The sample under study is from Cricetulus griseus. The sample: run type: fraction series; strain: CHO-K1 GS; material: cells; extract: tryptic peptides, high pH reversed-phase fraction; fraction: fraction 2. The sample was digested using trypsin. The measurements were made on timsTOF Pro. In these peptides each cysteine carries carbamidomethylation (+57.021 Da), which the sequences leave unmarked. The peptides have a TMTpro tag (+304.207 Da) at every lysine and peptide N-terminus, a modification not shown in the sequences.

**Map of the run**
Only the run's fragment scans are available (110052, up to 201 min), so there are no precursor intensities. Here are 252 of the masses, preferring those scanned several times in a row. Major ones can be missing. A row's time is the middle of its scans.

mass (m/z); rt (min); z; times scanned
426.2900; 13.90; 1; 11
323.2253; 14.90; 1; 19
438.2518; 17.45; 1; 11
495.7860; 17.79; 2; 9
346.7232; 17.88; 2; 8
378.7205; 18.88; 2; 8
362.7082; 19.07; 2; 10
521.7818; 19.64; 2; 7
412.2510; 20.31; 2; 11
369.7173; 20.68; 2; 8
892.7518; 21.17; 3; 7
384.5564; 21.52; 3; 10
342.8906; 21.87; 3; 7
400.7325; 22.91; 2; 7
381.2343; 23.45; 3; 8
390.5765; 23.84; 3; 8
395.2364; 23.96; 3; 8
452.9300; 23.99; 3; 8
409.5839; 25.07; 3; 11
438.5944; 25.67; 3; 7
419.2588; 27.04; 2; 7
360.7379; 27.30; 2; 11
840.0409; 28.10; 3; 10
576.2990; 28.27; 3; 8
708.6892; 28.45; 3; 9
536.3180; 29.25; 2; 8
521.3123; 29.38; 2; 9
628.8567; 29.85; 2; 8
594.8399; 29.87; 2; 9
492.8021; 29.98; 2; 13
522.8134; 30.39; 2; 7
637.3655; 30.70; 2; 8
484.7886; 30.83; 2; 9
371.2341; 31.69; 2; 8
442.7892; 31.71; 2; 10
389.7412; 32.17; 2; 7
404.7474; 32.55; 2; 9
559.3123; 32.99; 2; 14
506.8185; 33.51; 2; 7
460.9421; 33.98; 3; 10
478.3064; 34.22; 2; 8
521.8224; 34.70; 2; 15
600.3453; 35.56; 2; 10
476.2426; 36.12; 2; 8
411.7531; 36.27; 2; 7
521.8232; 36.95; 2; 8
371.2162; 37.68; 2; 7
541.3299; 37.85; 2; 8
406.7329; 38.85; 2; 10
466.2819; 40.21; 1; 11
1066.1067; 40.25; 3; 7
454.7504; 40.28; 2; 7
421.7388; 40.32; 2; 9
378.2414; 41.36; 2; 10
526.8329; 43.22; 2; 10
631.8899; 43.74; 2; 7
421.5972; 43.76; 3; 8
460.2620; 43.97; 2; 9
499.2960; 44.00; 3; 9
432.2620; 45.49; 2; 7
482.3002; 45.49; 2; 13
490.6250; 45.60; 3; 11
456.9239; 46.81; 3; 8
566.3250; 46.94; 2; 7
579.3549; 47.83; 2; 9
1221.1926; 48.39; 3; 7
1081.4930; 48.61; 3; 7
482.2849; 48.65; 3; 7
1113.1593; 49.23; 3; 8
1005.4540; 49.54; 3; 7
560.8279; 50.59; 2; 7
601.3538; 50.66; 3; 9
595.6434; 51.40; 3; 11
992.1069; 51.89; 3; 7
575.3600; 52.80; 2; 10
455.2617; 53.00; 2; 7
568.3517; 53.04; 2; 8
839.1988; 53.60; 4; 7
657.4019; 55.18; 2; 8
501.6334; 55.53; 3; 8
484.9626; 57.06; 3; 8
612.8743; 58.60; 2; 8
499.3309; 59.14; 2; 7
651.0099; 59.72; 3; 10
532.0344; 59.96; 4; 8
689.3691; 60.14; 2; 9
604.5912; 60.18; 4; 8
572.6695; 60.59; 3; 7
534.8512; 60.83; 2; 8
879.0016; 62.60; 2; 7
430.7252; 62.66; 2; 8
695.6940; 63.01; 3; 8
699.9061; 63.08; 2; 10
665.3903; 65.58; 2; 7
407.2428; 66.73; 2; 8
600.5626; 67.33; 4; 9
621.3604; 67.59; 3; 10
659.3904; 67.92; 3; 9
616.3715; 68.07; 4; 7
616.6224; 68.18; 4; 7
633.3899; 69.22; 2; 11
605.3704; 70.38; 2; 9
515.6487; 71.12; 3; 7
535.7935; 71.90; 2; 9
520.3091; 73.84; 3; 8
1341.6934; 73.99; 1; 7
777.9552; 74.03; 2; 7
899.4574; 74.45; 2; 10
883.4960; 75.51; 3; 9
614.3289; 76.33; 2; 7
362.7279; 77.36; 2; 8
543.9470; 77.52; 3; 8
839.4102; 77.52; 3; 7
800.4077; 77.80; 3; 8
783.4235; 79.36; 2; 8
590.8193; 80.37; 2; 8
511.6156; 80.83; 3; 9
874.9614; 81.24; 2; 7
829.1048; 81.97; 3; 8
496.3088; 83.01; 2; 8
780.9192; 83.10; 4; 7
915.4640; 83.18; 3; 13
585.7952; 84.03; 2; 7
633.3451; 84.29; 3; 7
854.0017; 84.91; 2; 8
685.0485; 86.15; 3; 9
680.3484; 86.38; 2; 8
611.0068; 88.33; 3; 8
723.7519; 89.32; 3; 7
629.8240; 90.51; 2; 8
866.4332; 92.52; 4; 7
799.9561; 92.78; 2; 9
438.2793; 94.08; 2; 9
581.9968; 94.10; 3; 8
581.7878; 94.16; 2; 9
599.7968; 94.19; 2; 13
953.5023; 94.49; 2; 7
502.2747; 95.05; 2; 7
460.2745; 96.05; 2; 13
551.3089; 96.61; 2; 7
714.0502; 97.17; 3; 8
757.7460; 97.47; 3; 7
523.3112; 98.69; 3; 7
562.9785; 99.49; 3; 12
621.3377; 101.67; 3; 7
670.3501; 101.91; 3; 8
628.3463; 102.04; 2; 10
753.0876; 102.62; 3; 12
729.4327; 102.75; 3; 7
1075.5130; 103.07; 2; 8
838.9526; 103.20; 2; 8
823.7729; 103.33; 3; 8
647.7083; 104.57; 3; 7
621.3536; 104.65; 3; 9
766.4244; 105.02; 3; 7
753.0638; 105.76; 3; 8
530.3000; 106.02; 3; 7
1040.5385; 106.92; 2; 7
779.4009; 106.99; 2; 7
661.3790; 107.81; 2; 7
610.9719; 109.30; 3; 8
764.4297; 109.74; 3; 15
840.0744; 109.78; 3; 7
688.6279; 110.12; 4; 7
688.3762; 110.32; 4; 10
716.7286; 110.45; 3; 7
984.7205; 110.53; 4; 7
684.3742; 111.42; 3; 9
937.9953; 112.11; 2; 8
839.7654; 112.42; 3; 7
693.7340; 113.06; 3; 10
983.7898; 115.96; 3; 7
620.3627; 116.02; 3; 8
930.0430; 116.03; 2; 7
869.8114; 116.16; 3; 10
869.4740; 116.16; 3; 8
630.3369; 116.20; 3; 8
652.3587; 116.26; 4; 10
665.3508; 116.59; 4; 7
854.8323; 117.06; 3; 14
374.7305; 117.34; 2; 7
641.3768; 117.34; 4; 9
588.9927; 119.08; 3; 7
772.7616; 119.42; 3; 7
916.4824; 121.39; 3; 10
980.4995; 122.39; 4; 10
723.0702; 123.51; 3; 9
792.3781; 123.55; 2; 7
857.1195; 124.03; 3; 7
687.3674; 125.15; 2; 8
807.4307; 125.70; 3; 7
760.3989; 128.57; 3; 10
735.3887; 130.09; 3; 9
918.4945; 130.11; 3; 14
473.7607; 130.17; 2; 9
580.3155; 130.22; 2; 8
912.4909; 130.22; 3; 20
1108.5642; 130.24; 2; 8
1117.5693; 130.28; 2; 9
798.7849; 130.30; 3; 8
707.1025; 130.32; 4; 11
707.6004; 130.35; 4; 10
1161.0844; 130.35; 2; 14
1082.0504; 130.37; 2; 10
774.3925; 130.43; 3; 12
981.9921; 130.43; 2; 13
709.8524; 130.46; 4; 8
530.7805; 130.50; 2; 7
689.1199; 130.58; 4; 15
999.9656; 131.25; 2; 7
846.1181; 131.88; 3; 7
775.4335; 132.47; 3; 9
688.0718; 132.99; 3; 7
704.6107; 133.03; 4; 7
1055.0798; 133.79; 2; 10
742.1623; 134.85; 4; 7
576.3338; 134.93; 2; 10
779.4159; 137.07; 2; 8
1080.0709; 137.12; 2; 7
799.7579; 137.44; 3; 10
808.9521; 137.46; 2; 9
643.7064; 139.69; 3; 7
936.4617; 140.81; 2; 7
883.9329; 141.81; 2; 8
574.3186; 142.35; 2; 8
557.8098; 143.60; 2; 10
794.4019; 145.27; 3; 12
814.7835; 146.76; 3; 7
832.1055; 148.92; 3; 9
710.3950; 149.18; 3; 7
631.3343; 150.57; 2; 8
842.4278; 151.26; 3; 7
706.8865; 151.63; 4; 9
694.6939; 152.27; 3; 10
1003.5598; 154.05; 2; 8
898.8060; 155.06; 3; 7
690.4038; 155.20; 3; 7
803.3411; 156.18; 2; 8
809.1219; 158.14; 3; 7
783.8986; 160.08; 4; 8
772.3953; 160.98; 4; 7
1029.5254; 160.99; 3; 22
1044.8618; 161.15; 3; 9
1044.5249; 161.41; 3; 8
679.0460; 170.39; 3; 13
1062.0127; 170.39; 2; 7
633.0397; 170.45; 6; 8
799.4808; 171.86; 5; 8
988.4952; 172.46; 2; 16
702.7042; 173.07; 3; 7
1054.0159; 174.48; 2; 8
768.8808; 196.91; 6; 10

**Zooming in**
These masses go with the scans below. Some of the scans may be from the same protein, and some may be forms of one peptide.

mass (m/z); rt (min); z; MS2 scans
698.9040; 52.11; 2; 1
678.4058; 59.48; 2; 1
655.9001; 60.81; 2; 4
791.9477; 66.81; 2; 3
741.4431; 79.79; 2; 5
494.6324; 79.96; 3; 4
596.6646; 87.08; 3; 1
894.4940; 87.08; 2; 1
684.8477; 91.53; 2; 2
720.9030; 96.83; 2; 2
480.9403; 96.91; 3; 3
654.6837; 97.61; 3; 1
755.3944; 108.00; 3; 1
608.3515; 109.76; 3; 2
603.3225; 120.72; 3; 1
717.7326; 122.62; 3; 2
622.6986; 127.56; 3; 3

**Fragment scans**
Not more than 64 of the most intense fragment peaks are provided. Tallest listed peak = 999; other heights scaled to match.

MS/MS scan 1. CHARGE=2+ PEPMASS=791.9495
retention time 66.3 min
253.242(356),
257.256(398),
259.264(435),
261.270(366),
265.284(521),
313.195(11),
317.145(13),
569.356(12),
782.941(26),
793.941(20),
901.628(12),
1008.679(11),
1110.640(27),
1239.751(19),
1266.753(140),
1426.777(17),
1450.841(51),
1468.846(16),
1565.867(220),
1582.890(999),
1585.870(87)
Interpretation: LASKEEPSN (prob. 80%)
Fragment annotation: y3 at 317.145, b5 2+ at 569.356, p-H2O 2+ at 782.941, b4 at 1008.679, b6 at 1266.753, b8 at 1450.841, p at 1582.890

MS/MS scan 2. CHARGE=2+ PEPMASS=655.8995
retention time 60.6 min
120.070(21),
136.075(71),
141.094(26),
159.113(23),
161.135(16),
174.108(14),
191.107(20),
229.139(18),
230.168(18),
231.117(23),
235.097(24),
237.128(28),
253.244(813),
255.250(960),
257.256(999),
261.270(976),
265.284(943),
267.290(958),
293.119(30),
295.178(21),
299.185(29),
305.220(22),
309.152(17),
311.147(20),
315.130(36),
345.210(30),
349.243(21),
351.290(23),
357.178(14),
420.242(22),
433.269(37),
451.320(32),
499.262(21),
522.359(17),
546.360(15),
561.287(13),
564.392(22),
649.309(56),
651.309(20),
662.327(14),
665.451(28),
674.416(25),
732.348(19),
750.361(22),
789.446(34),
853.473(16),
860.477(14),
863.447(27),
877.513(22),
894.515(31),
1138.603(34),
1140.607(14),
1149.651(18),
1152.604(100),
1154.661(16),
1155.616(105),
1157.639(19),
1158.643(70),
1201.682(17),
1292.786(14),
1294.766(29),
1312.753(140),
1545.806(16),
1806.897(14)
Interpretation: unidentified

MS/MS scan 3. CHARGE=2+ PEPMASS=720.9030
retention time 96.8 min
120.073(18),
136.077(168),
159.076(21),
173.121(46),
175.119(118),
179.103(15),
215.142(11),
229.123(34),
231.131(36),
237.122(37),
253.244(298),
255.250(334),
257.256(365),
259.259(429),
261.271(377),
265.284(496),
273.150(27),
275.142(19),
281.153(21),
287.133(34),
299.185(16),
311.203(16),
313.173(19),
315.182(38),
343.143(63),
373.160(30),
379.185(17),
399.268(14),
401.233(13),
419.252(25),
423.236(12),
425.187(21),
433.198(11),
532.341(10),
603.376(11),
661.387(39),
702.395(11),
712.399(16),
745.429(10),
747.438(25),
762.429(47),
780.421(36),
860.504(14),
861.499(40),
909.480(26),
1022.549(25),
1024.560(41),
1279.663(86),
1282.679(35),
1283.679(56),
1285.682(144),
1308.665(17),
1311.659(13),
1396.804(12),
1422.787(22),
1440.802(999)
Interpretation: NLETVYLER (prob. 90%)
Fragment annotation: imm Y at 136.077, y1 at 175.119, y2-NH3 at 287.133, b1 at 419.252, b2 at 532.341, b3 at 661.387, p-NH3 2+ at 712.399, b4 at 762.429, y6 at 780.421, b5 at 861.499, y8 at 1022.549, b6 at 1024.560, p at 1440.802

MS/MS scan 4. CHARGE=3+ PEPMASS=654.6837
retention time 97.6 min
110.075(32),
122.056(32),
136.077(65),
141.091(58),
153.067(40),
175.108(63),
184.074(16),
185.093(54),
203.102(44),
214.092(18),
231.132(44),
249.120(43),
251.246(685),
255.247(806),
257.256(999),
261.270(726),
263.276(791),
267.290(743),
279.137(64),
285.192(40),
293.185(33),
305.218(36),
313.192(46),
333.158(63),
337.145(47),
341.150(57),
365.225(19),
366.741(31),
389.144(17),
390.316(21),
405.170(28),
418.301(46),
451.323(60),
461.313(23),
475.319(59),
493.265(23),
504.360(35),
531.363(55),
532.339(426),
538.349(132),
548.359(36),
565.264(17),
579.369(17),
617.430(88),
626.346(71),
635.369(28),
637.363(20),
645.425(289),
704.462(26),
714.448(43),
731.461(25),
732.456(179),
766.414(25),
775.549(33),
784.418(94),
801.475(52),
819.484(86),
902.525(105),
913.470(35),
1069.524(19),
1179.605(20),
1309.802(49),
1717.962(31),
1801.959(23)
Interpretation: LGGISSTEEMDSK (prob. 99%)
Fragment annotation: b1 at 418.301, y1 at 451.323, b2 at 475.319, b3 at 532.339, y2 at 538.349, a4 at 617.430, y3-H2O at 635.369, b4 at 645.425, a5 at 704.462, b5-H2O at 714.448, b5 at 732.456, y4-H2O at 766.414, y4 at 784.418, b6-H2O at 801.475, b6 at 819.484, b7-H2O at 902.525, y5 at 913.470

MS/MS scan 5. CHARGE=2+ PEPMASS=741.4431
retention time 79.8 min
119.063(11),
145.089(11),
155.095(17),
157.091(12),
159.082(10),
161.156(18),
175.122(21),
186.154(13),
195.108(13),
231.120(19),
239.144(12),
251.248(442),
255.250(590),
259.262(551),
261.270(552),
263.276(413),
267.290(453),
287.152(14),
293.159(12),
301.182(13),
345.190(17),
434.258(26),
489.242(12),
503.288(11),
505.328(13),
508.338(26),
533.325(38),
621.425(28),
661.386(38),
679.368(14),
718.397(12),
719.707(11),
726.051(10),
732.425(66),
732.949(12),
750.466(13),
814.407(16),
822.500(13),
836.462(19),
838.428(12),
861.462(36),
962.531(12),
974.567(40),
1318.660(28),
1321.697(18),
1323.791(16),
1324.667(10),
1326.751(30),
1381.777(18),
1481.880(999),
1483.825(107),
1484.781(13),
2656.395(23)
Interpretation: EVQAEIGK (prob. 90%)
Fragment annotation: b1 at 434.258, a2 at 505.328, y2 at 508.338, b2 at 533.325, y3 at 621.425, b3 at 661.386, b4 at 732.425, y4 at 750.466, b5 at 861.462, p at 1481.880

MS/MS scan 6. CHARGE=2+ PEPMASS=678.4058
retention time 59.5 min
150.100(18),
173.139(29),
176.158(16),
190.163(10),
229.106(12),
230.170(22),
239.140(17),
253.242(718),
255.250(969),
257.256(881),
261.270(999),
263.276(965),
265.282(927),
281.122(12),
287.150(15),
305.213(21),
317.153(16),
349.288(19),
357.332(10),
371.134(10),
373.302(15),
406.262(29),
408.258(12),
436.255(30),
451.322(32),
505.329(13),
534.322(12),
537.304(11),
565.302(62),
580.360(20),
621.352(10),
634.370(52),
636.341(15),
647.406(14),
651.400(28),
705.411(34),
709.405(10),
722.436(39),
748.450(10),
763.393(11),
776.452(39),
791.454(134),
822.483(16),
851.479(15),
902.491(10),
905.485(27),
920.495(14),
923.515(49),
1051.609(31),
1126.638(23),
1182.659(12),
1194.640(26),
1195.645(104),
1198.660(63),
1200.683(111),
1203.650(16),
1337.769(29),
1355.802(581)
Interpretation: TVEAAEK (prob. 90%)
Fragment annotation: tag ion at 305.213, b1 at 406.262, y1 at 451.322, b2 at 505.329, y2 at 580.360, b3 at 634.370, y3 at 651.400, b4 at 705.411, y4 at 722.436, a5 at 748.450, b5 at 776.452, y5 at 851.479, b6 at 905.485, p at 1355.802

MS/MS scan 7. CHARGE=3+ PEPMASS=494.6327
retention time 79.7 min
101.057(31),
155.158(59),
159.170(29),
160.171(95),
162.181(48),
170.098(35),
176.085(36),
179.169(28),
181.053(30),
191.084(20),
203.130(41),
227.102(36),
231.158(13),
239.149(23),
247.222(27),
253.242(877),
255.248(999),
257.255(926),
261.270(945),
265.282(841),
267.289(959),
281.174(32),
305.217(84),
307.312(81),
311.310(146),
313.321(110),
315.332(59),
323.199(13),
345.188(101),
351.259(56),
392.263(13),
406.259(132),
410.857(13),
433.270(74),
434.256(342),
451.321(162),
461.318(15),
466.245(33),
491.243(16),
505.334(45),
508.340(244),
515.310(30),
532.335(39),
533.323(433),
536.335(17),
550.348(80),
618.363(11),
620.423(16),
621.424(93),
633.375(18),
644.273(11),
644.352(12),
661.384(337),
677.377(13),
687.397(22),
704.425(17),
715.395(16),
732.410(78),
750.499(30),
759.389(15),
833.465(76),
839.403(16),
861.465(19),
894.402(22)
Same neutral mass as scan 5, in a different charge state and at about the same time. Recurring here: that scan's b1, b2, b3, b4, b5, y2 and y3.
Interpretation: EVQAEIGK (prob. 99%)
Fragment annotation: a1 at 406.259, b1 at 434.256, y1 at 451.321, a2 at 505.334, y2 at 508.340, b2-H2O at 515.310, b2 at 533.323, y3 at 621.424, b3-NH3 at 644.352, b3 at 661.384, a4 at 704.425, b4-NH3 at 715.395, b4 at 732.410, a5 at 833.465, b5 at 861.465

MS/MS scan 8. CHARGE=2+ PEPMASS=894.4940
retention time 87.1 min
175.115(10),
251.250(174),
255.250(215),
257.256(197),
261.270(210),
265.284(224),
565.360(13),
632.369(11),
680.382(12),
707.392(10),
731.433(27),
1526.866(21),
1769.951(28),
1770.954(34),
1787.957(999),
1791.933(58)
Interpretation: VNNVYDVDNK (prob. 90%)
Fragment annotation: y2 at 565.360, b3 at 632.369, y3 at 680.382, b4 at 731.433

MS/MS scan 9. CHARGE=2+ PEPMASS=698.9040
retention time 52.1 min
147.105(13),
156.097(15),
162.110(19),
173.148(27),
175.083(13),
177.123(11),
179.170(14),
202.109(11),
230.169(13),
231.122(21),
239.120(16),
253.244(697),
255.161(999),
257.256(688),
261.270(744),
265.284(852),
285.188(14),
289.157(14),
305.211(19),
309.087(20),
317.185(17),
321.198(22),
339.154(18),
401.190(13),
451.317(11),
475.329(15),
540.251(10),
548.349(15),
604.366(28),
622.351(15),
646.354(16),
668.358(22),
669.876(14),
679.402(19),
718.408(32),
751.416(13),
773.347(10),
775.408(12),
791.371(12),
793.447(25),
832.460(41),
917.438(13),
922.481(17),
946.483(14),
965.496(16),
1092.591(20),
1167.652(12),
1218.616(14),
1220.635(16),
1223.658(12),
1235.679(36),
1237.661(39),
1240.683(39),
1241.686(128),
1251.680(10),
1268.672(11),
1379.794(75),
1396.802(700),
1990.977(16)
Interpretation: GLENNNK (prob. 55%)
Fragment annotation: tag ion at 305.211, y1 at 451.317, b2 at 475.329, b3 at 604.366, y3 at 679.402, b4 at 718.408, y4 at 793.447, b5 at 832.460, y5 at 922.481, b6 at 946.483, p at 1396.802

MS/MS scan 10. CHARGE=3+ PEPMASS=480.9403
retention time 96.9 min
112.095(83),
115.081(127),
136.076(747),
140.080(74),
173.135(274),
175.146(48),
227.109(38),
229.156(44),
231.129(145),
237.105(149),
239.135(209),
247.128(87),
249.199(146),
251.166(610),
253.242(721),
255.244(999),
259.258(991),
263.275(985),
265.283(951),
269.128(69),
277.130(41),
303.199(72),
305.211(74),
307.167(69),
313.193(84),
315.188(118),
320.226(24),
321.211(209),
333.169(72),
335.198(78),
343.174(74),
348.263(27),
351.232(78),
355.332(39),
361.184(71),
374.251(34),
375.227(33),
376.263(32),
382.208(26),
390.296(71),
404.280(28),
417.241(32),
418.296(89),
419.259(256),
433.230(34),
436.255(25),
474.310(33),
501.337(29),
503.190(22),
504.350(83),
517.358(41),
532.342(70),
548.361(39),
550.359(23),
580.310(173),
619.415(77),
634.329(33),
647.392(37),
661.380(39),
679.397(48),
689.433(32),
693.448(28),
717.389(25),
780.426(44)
The same neutral mass as scan 3, in a different charge state and at about the same time. The peaks in common include scan 3's b1, b2, b3 and y6.
Interpretation: NLETVYLER (prob. 90%)
Fragment annotation: imm Y at 136.076, y6-NH3 2+ at 382.208, y3 at 417.241, b1 at 419.259, a2 at 504.350, b2 at 532.342, y4 at 580.310, b3 at 661.380, y6 at 780.426

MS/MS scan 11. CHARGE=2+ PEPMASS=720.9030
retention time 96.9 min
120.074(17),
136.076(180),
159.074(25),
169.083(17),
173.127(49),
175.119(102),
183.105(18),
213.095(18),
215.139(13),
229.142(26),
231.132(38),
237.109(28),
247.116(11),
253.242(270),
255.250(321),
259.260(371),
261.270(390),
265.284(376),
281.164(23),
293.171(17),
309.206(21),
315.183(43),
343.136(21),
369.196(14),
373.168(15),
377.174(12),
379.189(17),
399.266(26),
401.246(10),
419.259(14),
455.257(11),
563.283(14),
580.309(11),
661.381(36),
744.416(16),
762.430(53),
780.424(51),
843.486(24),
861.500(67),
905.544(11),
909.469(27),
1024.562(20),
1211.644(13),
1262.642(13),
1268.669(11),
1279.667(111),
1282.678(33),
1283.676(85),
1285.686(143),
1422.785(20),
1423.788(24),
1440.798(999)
Same precursor as scan 3 and at about the same time. Recurring here: that scan's b1, b3, b4, b5, b6, y1 and y6.
Interpretation: NLETVYLER (prob. 90%)
Fragment annotation: imm Y at 136.076, y1 at 175.119, b1 at 419.259, y4-NH3 at 563.283, y4 at 580.309, b3 at 661.381, b4-H2O at 744.416, b4 at 762.430, y6 at 780.424, b5-H2O at 843.486, b5 at 861.500, y7 at 909.469, b6 at 1024.562, p at 1440.798

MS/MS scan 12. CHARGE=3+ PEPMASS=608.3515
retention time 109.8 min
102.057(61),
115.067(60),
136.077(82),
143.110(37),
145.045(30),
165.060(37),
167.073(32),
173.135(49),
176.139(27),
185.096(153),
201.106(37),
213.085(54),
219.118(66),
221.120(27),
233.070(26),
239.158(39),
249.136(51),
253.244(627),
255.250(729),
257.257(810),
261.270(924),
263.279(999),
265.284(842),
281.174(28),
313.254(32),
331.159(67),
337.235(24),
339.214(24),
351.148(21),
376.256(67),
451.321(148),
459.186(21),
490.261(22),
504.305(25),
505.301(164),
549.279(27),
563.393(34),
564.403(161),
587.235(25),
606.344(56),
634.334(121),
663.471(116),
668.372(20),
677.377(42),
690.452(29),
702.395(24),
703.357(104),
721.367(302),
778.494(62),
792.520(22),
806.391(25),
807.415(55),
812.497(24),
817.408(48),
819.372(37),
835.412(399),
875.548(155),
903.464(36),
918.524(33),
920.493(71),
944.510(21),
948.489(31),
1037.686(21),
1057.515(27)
Interpretation: AEESNLPDVLK (prob. 99%)
Fragment annotation: b1 at 376.256, y1 at 451.321, b2 at 505.301, y2 at 564.403, a3 at 606.344, b3 at 634.334, y3 at 663.471, b4-H2O at 703.357, b4 at 721.367, y4 at 778.494, a5 at 807.415, b5-H2O at 817.408, b5 at 835.412, y5 at 875.548, a6 at 920.493, b6 at 948.489

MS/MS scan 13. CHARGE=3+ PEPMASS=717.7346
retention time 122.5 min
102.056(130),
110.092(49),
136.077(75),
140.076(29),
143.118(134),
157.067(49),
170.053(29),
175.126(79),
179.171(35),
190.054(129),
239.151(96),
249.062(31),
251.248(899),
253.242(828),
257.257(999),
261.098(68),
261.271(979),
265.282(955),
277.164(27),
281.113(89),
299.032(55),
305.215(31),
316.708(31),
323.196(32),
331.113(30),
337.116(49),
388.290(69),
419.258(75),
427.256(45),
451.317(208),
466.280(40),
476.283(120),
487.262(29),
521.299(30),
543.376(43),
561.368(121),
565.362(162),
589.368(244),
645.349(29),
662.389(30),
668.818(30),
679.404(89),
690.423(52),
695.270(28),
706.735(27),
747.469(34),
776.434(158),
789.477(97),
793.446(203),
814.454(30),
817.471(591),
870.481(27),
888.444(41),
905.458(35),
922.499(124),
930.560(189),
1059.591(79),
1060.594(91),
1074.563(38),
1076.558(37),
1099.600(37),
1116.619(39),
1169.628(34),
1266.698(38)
Interpretation: NGIEVIEGLENNNK (prob. 99%)
Fragment annotation: imm E at 102.056, tag ion at 305.215, b1 at 419.258, y1 at 451.317, b2 at 476.283, a3 at 561.368, y2 at 565.362, b3 at 589.368, y3-NH3 at 662.389, y3 at 679.404, y4-NH3 at 776.434, a5 at 789.477, y4 at 793.446, b5 at 817.471, y5-NH3 at 905.458, y5 at 922.499, b6 at 930.560, b7 at 1059.591, b7 iso1 at 1060.594, b8-NH3 at 1099.600, b8 at 1116.619

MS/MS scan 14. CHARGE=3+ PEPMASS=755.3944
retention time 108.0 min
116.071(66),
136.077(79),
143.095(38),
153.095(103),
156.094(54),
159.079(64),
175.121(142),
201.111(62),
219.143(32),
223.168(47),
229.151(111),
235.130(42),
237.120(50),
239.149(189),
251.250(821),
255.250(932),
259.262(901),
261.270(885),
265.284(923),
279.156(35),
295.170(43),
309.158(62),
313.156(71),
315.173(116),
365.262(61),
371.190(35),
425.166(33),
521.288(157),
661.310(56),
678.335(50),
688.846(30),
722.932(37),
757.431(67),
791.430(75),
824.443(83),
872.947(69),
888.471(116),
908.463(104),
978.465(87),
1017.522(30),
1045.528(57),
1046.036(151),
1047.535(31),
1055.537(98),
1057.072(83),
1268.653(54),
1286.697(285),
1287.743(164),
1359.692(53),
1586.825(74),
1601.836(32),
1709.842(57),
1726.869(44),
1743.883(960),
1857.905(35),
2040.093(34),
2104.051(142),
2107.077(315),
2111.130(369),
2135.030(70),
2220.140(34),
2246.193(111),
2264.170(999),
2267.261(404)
Interpretation: TDPGTSDLREPLPMQFR (prob. 90%)
Fragment annotation: y1 at 175.121, b2 at 521.288, y5-NH3 at 661.310, y5 at 678.335, b10 2+ at 688.846, y6 at 791.430, y7 at 888.471, b7 at 978.465, y8 at 1017.522, b16 2+ at 1045.528, y10 at 1286.697, b12 at 1586.825, y15-NH3 at 1726.869, y15 at 1743.883, p at 2264.170

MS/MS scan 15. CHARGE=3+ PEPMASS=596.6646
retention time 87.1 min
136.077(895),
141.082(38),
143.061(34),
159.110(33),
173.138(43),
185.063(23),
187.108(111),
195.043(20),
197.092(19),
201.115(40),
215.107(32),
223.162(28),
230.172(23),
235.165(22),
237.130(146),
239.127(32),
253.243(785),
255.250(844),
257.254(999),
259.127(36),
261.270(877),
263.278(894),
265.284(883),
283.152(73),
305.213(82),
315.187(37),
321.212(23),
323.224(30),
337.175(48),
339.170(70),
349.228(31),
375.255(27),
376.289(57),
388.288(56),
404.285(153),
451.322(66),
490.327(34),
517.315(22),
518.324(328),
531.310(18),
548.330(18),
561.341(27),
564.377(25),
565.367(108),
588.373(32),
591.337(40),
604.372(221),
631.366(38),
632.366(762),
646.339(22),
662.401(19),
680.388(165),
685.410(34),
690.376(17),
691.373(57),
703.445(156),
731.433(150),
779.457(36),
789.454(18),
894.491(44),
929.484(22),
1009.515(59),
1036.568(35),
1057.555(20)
The same neutral mass as scan 8, in a different charge state and at about the same time. The peaks in common include that scan's b3, b4, y2 and y3.
Interpretation: VNNVYDVDNK (prob. 99%)
Fragment annotation: imm Y at 136.077, tag ion at 305.213, a1 at 376.289, b1 at 404.285, y1 at 451.322, a2 at 490.327, b2 at 518.324, y2-NH3 at 548.330, y2 at 565.367, a3 at 604.372, b3 at 632.366, y3 at 680.388, a4 at 703.445, b4 at 731.433, y4 at 779.457, b5 at 894.491, b6 at 1009.515, y6 at 1057.555

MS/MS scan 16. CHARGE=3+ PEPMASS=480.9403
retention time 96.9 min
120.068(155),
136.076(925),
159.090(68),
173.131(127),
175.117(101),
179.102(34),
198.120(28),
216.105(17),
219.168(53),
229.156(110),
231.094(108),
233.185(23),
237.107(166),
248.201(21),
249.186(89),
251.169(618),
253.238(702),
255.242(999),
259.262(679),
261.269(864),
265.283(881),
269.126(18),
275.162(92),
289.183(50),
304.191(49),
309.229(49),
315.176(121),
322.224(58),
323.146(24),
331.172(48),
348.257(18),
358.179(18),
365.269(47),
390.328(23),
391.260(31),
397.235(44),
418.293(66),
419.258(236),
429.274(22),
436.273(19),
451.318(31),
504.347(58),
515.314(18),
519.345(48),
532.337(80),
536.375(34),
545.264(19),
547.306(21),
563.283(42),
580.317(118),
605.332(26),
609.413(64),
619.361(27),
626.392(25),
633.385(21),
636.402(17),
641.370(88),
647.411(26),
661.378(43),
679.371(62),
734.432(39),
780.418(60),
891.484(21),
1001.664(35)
Same precursor as scan 10 and at about the same time. The peaks in common include scan 10's b1, b2, b3 and y6.
Interpretation: NLETVYLER (prob. 98%)
Fragment annotation: imm Y at 136.076, y1 at 175.117, a1 at 391.260, b1 at 419.258, a2 at 504.347, b2-NH3 at 515.314, b2 at 532.337, y4-NH3 at 563.283, a3 at 633.385, b3 at 661.378, y5 at 679.371, y6 at 780.418

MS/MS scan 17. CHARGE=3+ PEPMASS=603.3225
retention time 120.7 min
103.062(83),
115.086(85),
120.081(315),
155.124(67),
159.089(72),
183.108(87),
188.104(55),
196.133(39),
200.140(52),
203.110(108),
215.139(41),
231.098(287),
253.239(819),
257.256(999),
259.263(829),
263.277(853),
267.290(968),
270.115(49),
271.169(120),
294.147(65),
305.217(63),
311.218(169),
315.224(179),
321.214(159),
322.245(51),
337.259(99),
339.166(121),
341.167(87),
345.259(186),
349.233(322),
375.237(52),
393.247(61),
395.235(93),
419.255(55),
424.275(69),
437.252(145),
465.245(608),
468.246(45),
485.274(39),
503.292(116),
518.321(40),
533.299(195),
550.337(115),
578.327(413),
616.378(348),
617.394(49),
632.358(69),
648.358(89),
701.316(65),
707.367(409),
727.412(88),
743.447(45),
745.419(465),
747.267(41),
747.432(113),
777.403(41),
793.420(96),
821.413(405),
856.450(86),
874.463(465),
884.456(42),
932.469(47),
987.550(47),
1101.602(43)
Interpretation: CIENLEELQSLR (prob. 99%)
Fragment annotation: tag ion at 305.217, y3 at 375.237, a1 at 437.252, b1 at 465.245, y4-H2O at 485.274, y4 at 503.292, a2 at 550.337, b2 at 578.327, y5 at 616.378, b3 at 707.367, y6-H2O at 727.412, y6 at 745.419, a4 at 793.420, b4 at 821.413, y7-H2O at 856.450, y7 at 874.463, y8 at 987.550, y9 at 1101.602

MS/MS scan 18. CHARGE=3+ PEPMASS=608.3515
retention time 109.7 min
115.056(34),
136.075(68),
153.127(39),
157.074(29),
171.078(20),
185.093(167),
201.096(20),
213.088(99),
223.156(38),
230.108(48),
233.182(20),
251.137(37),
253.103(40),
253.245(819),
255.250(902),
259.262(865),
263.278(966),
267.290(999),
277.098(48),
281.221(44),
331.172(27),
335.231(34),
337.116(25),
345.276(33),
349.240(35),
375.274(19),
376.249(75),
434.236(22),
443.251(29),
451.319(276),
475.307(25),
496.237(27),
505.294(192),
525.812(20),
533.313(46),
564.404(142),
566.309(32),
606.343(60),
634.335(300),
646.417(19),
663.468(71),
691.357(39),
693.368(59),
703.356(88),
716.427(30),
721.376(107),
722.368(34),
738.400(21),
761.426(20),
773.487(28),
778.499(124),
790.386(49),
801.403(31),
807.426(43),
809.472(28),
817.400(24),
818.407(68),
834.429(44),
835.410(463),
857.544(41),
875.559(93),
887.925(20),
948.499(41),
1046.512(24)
The same precursor as scan 12 and at about the same time. Shared peaks include scan 12's b4, b5, b6, y1, y2, y3, y4 and y5.
Interpretation: AEESNLPDVLK (prob. 99%)
Fragment annotation: b1 at 376.249, y1 at 451.319, b2 at 505.294, y2 at 564.404, a3 at 606.343, b3 at 634.335, y3 at 663.468, b4-H2O at 703.356, b4 at 721.376, y4 at 778.499, b5-H2O at 817.400, b5 at 835.410, y5-H2O at 857.544, y5 at 875.559, b6 at 948.499

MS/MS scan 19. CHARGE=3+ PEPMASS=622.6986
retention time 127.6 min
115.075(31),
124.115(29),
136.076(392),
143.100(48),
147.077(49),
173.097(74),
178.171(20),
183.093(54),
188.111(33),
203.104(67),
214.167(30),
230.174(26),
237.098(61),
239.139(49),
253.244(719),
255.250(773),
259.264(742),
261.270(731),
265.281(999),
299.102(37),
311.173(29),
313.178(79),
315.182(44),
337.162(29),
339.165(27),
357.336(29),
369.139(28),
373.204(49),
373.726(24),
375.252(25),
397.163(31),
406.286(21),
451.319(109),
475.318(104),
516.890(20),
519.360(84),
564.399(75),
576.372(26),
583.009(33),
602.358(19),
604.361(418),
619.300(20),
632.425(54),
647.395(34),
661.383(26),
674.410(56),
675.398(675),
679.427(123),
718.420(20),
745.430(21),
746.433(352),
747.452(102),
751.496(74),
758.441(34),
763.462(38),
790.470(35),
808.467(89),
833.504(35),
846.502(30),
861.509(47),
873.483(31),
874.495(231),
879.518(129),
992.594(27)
Interpretation: AVEAAQLAEDLK (prob. 99%)
Fragment annotation: y1 at 451.319, b2 at 475.318, y2 at 564.399, a3 at 576.372, b3 at 604.361, b4 at 675.398, y3 at 679.427, b5 at 746.433, y4-H2O at 790.470, y4 at 808.467, a6 at 846.502, y5-H2O at 861.509, b6 at 874.495, y5 at 879.518, y6 at 992.594

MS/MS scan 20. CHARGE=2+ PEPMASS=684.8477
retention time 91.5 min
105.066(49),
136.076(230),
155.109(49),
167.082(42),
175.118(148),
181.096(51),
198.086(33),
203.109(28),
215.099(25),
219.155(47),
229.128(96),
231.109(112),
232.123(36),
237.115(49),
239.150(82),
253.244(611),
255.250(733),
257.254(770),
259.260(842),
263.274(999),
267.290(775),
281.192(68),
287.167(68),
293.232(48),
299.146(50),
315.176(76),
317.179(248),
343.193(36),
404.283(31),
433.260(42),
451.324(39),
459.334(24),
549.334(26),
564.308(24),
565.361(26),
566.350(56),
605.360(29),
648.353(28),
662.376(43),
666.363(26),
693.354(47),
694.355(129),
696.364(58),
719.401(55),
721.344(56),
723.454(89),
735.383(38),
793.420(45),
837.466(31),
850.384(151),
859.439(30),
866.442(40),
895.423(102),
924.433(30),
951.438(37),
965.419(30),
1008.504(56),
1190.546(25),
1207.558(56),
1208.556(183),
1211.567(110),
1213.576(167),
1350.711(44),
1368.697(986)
Interpretation: VDESCIWR (prob. 90%)
Fragment annotation: y1 at 175.118, b1 at 404.283, b3 at 648.353, y5 at 721.344, b4 at 735.383, y6 at 850.384, b5 at 895.423, y7 at 965.419, b6 at 1008.504, p at 1368.697

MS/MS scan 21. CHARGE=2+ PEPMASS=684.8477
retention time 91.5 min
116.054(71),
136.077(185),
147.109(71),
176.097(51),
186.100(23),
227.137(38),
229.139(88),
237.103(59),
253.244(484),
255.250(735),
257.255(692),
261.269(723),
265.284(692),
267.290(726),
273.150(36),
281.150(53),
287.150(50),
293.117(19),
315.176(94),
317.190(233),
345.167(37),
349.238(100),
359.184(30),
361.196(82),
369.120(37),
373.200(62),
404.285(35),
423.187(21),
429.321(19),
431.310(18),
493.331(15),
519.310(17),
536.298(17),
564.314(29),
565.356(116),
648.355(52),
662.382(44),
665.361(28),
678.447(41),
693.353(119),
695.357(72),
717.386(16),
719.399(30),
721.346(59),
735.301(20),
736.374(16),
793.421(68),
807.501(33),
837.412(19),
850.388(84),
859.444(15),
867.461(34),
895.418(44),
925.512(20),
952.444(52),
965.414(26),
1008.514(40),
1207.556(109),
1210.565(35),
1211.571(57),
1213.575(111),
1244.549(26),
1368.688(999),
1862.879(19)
The same precursor as scan 20 and at about the same time. The peaks in common include that scan's b1, b3, b5, y5, y6 and y7.
Interpretation: VDESCIWR (prob. 90%)
Fragment annotation: y2 at 361.196, b1 at 404.285, b2 at 519.310, b3 at 648.355, y5 at 721.346, y6 at 850.388, b5 at 895.418, y7 at 965.414, p at 1368.688

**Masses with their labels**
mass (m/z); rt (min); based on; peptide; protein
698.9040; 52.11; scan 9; GLENNNK (uncertain); Ppp1r7, if the peptide is right
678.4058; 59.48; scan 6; TVEAAEK; Ribosome quality control complex subunit NEMF (A0A8C2MHG6)
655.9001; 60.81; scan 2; unknown; -
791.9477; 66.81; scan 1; LASKEEPSN (uncertain); Ribosome quality control complex subunit NEMF (A0A8C2MHG6), if the peptide is right
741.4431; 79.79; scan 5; EVQAEIGK; Rnf40
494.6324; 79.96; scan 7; EVQAEIGK; Rnf40
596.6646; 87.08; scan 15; VNNVYDVDNK; Ribosome quality control complex subunit NEMF (A0A8C2MHG6)
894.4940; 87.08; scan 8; VNNVYDVDNK; Ribosome quality control complex subunit NEMF (A0A8C2MHG6)
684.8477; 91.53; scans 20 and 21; VDESCIWR; Ribosome quality control complex subunit NEMF (A0A8C2MHG6)
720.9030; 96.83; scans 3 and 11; NLETVYLER; Ppp1r7
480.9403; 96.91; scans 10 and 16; NLETVYLER; Ppp1r7
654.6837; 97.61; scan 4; LGGISSTEEMDSK; Rnf40
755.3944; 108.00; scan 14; TDPGTSDLREPLPMQFR; Rnf40
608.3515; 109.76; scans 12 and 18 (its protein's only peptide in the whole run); AEESNLPDVLK; Prolyl 3-hydroxylase OGFOD1 (A0A061IFR3) (rests on one peptide)
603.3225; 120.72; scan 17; CIENLEELQSLR; Ppp1r7
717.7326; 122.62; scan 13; NGIEVIEGLENNNK; Ppp1r7
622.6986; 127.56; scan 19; AVEAAQLAEDLK; Rnf40

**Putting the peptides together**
- Scans 3, 10, 11, 13, 16 and 17: 3 peptides of Protein phosphatase 1 regulatory subunit 7 (Ppp1r7, A0A8C2LDW2). These scans cover residues 113-124, 263-276 and 323-331 of its 361 residues. Scan 9 may belong here too.
- Scans 4, 5, 7, 14 and 19: 4 peptides of E3 ubiquitin protein ligase (Rnf40, G3I9T8). These scans cover residues 38-50, 139-155, 510-517 and 863-874 of its 1001 residues.
- Scans 6, 8, 15, 20 and 21: 3 peptides of Ribosome quality control complex subunit NEMF (LOC100771080, A0A8C2MHG6). These scans cover residues 26-35, 488-494 and 657-664 of its 1073 residues. Scan 1 may belong here too.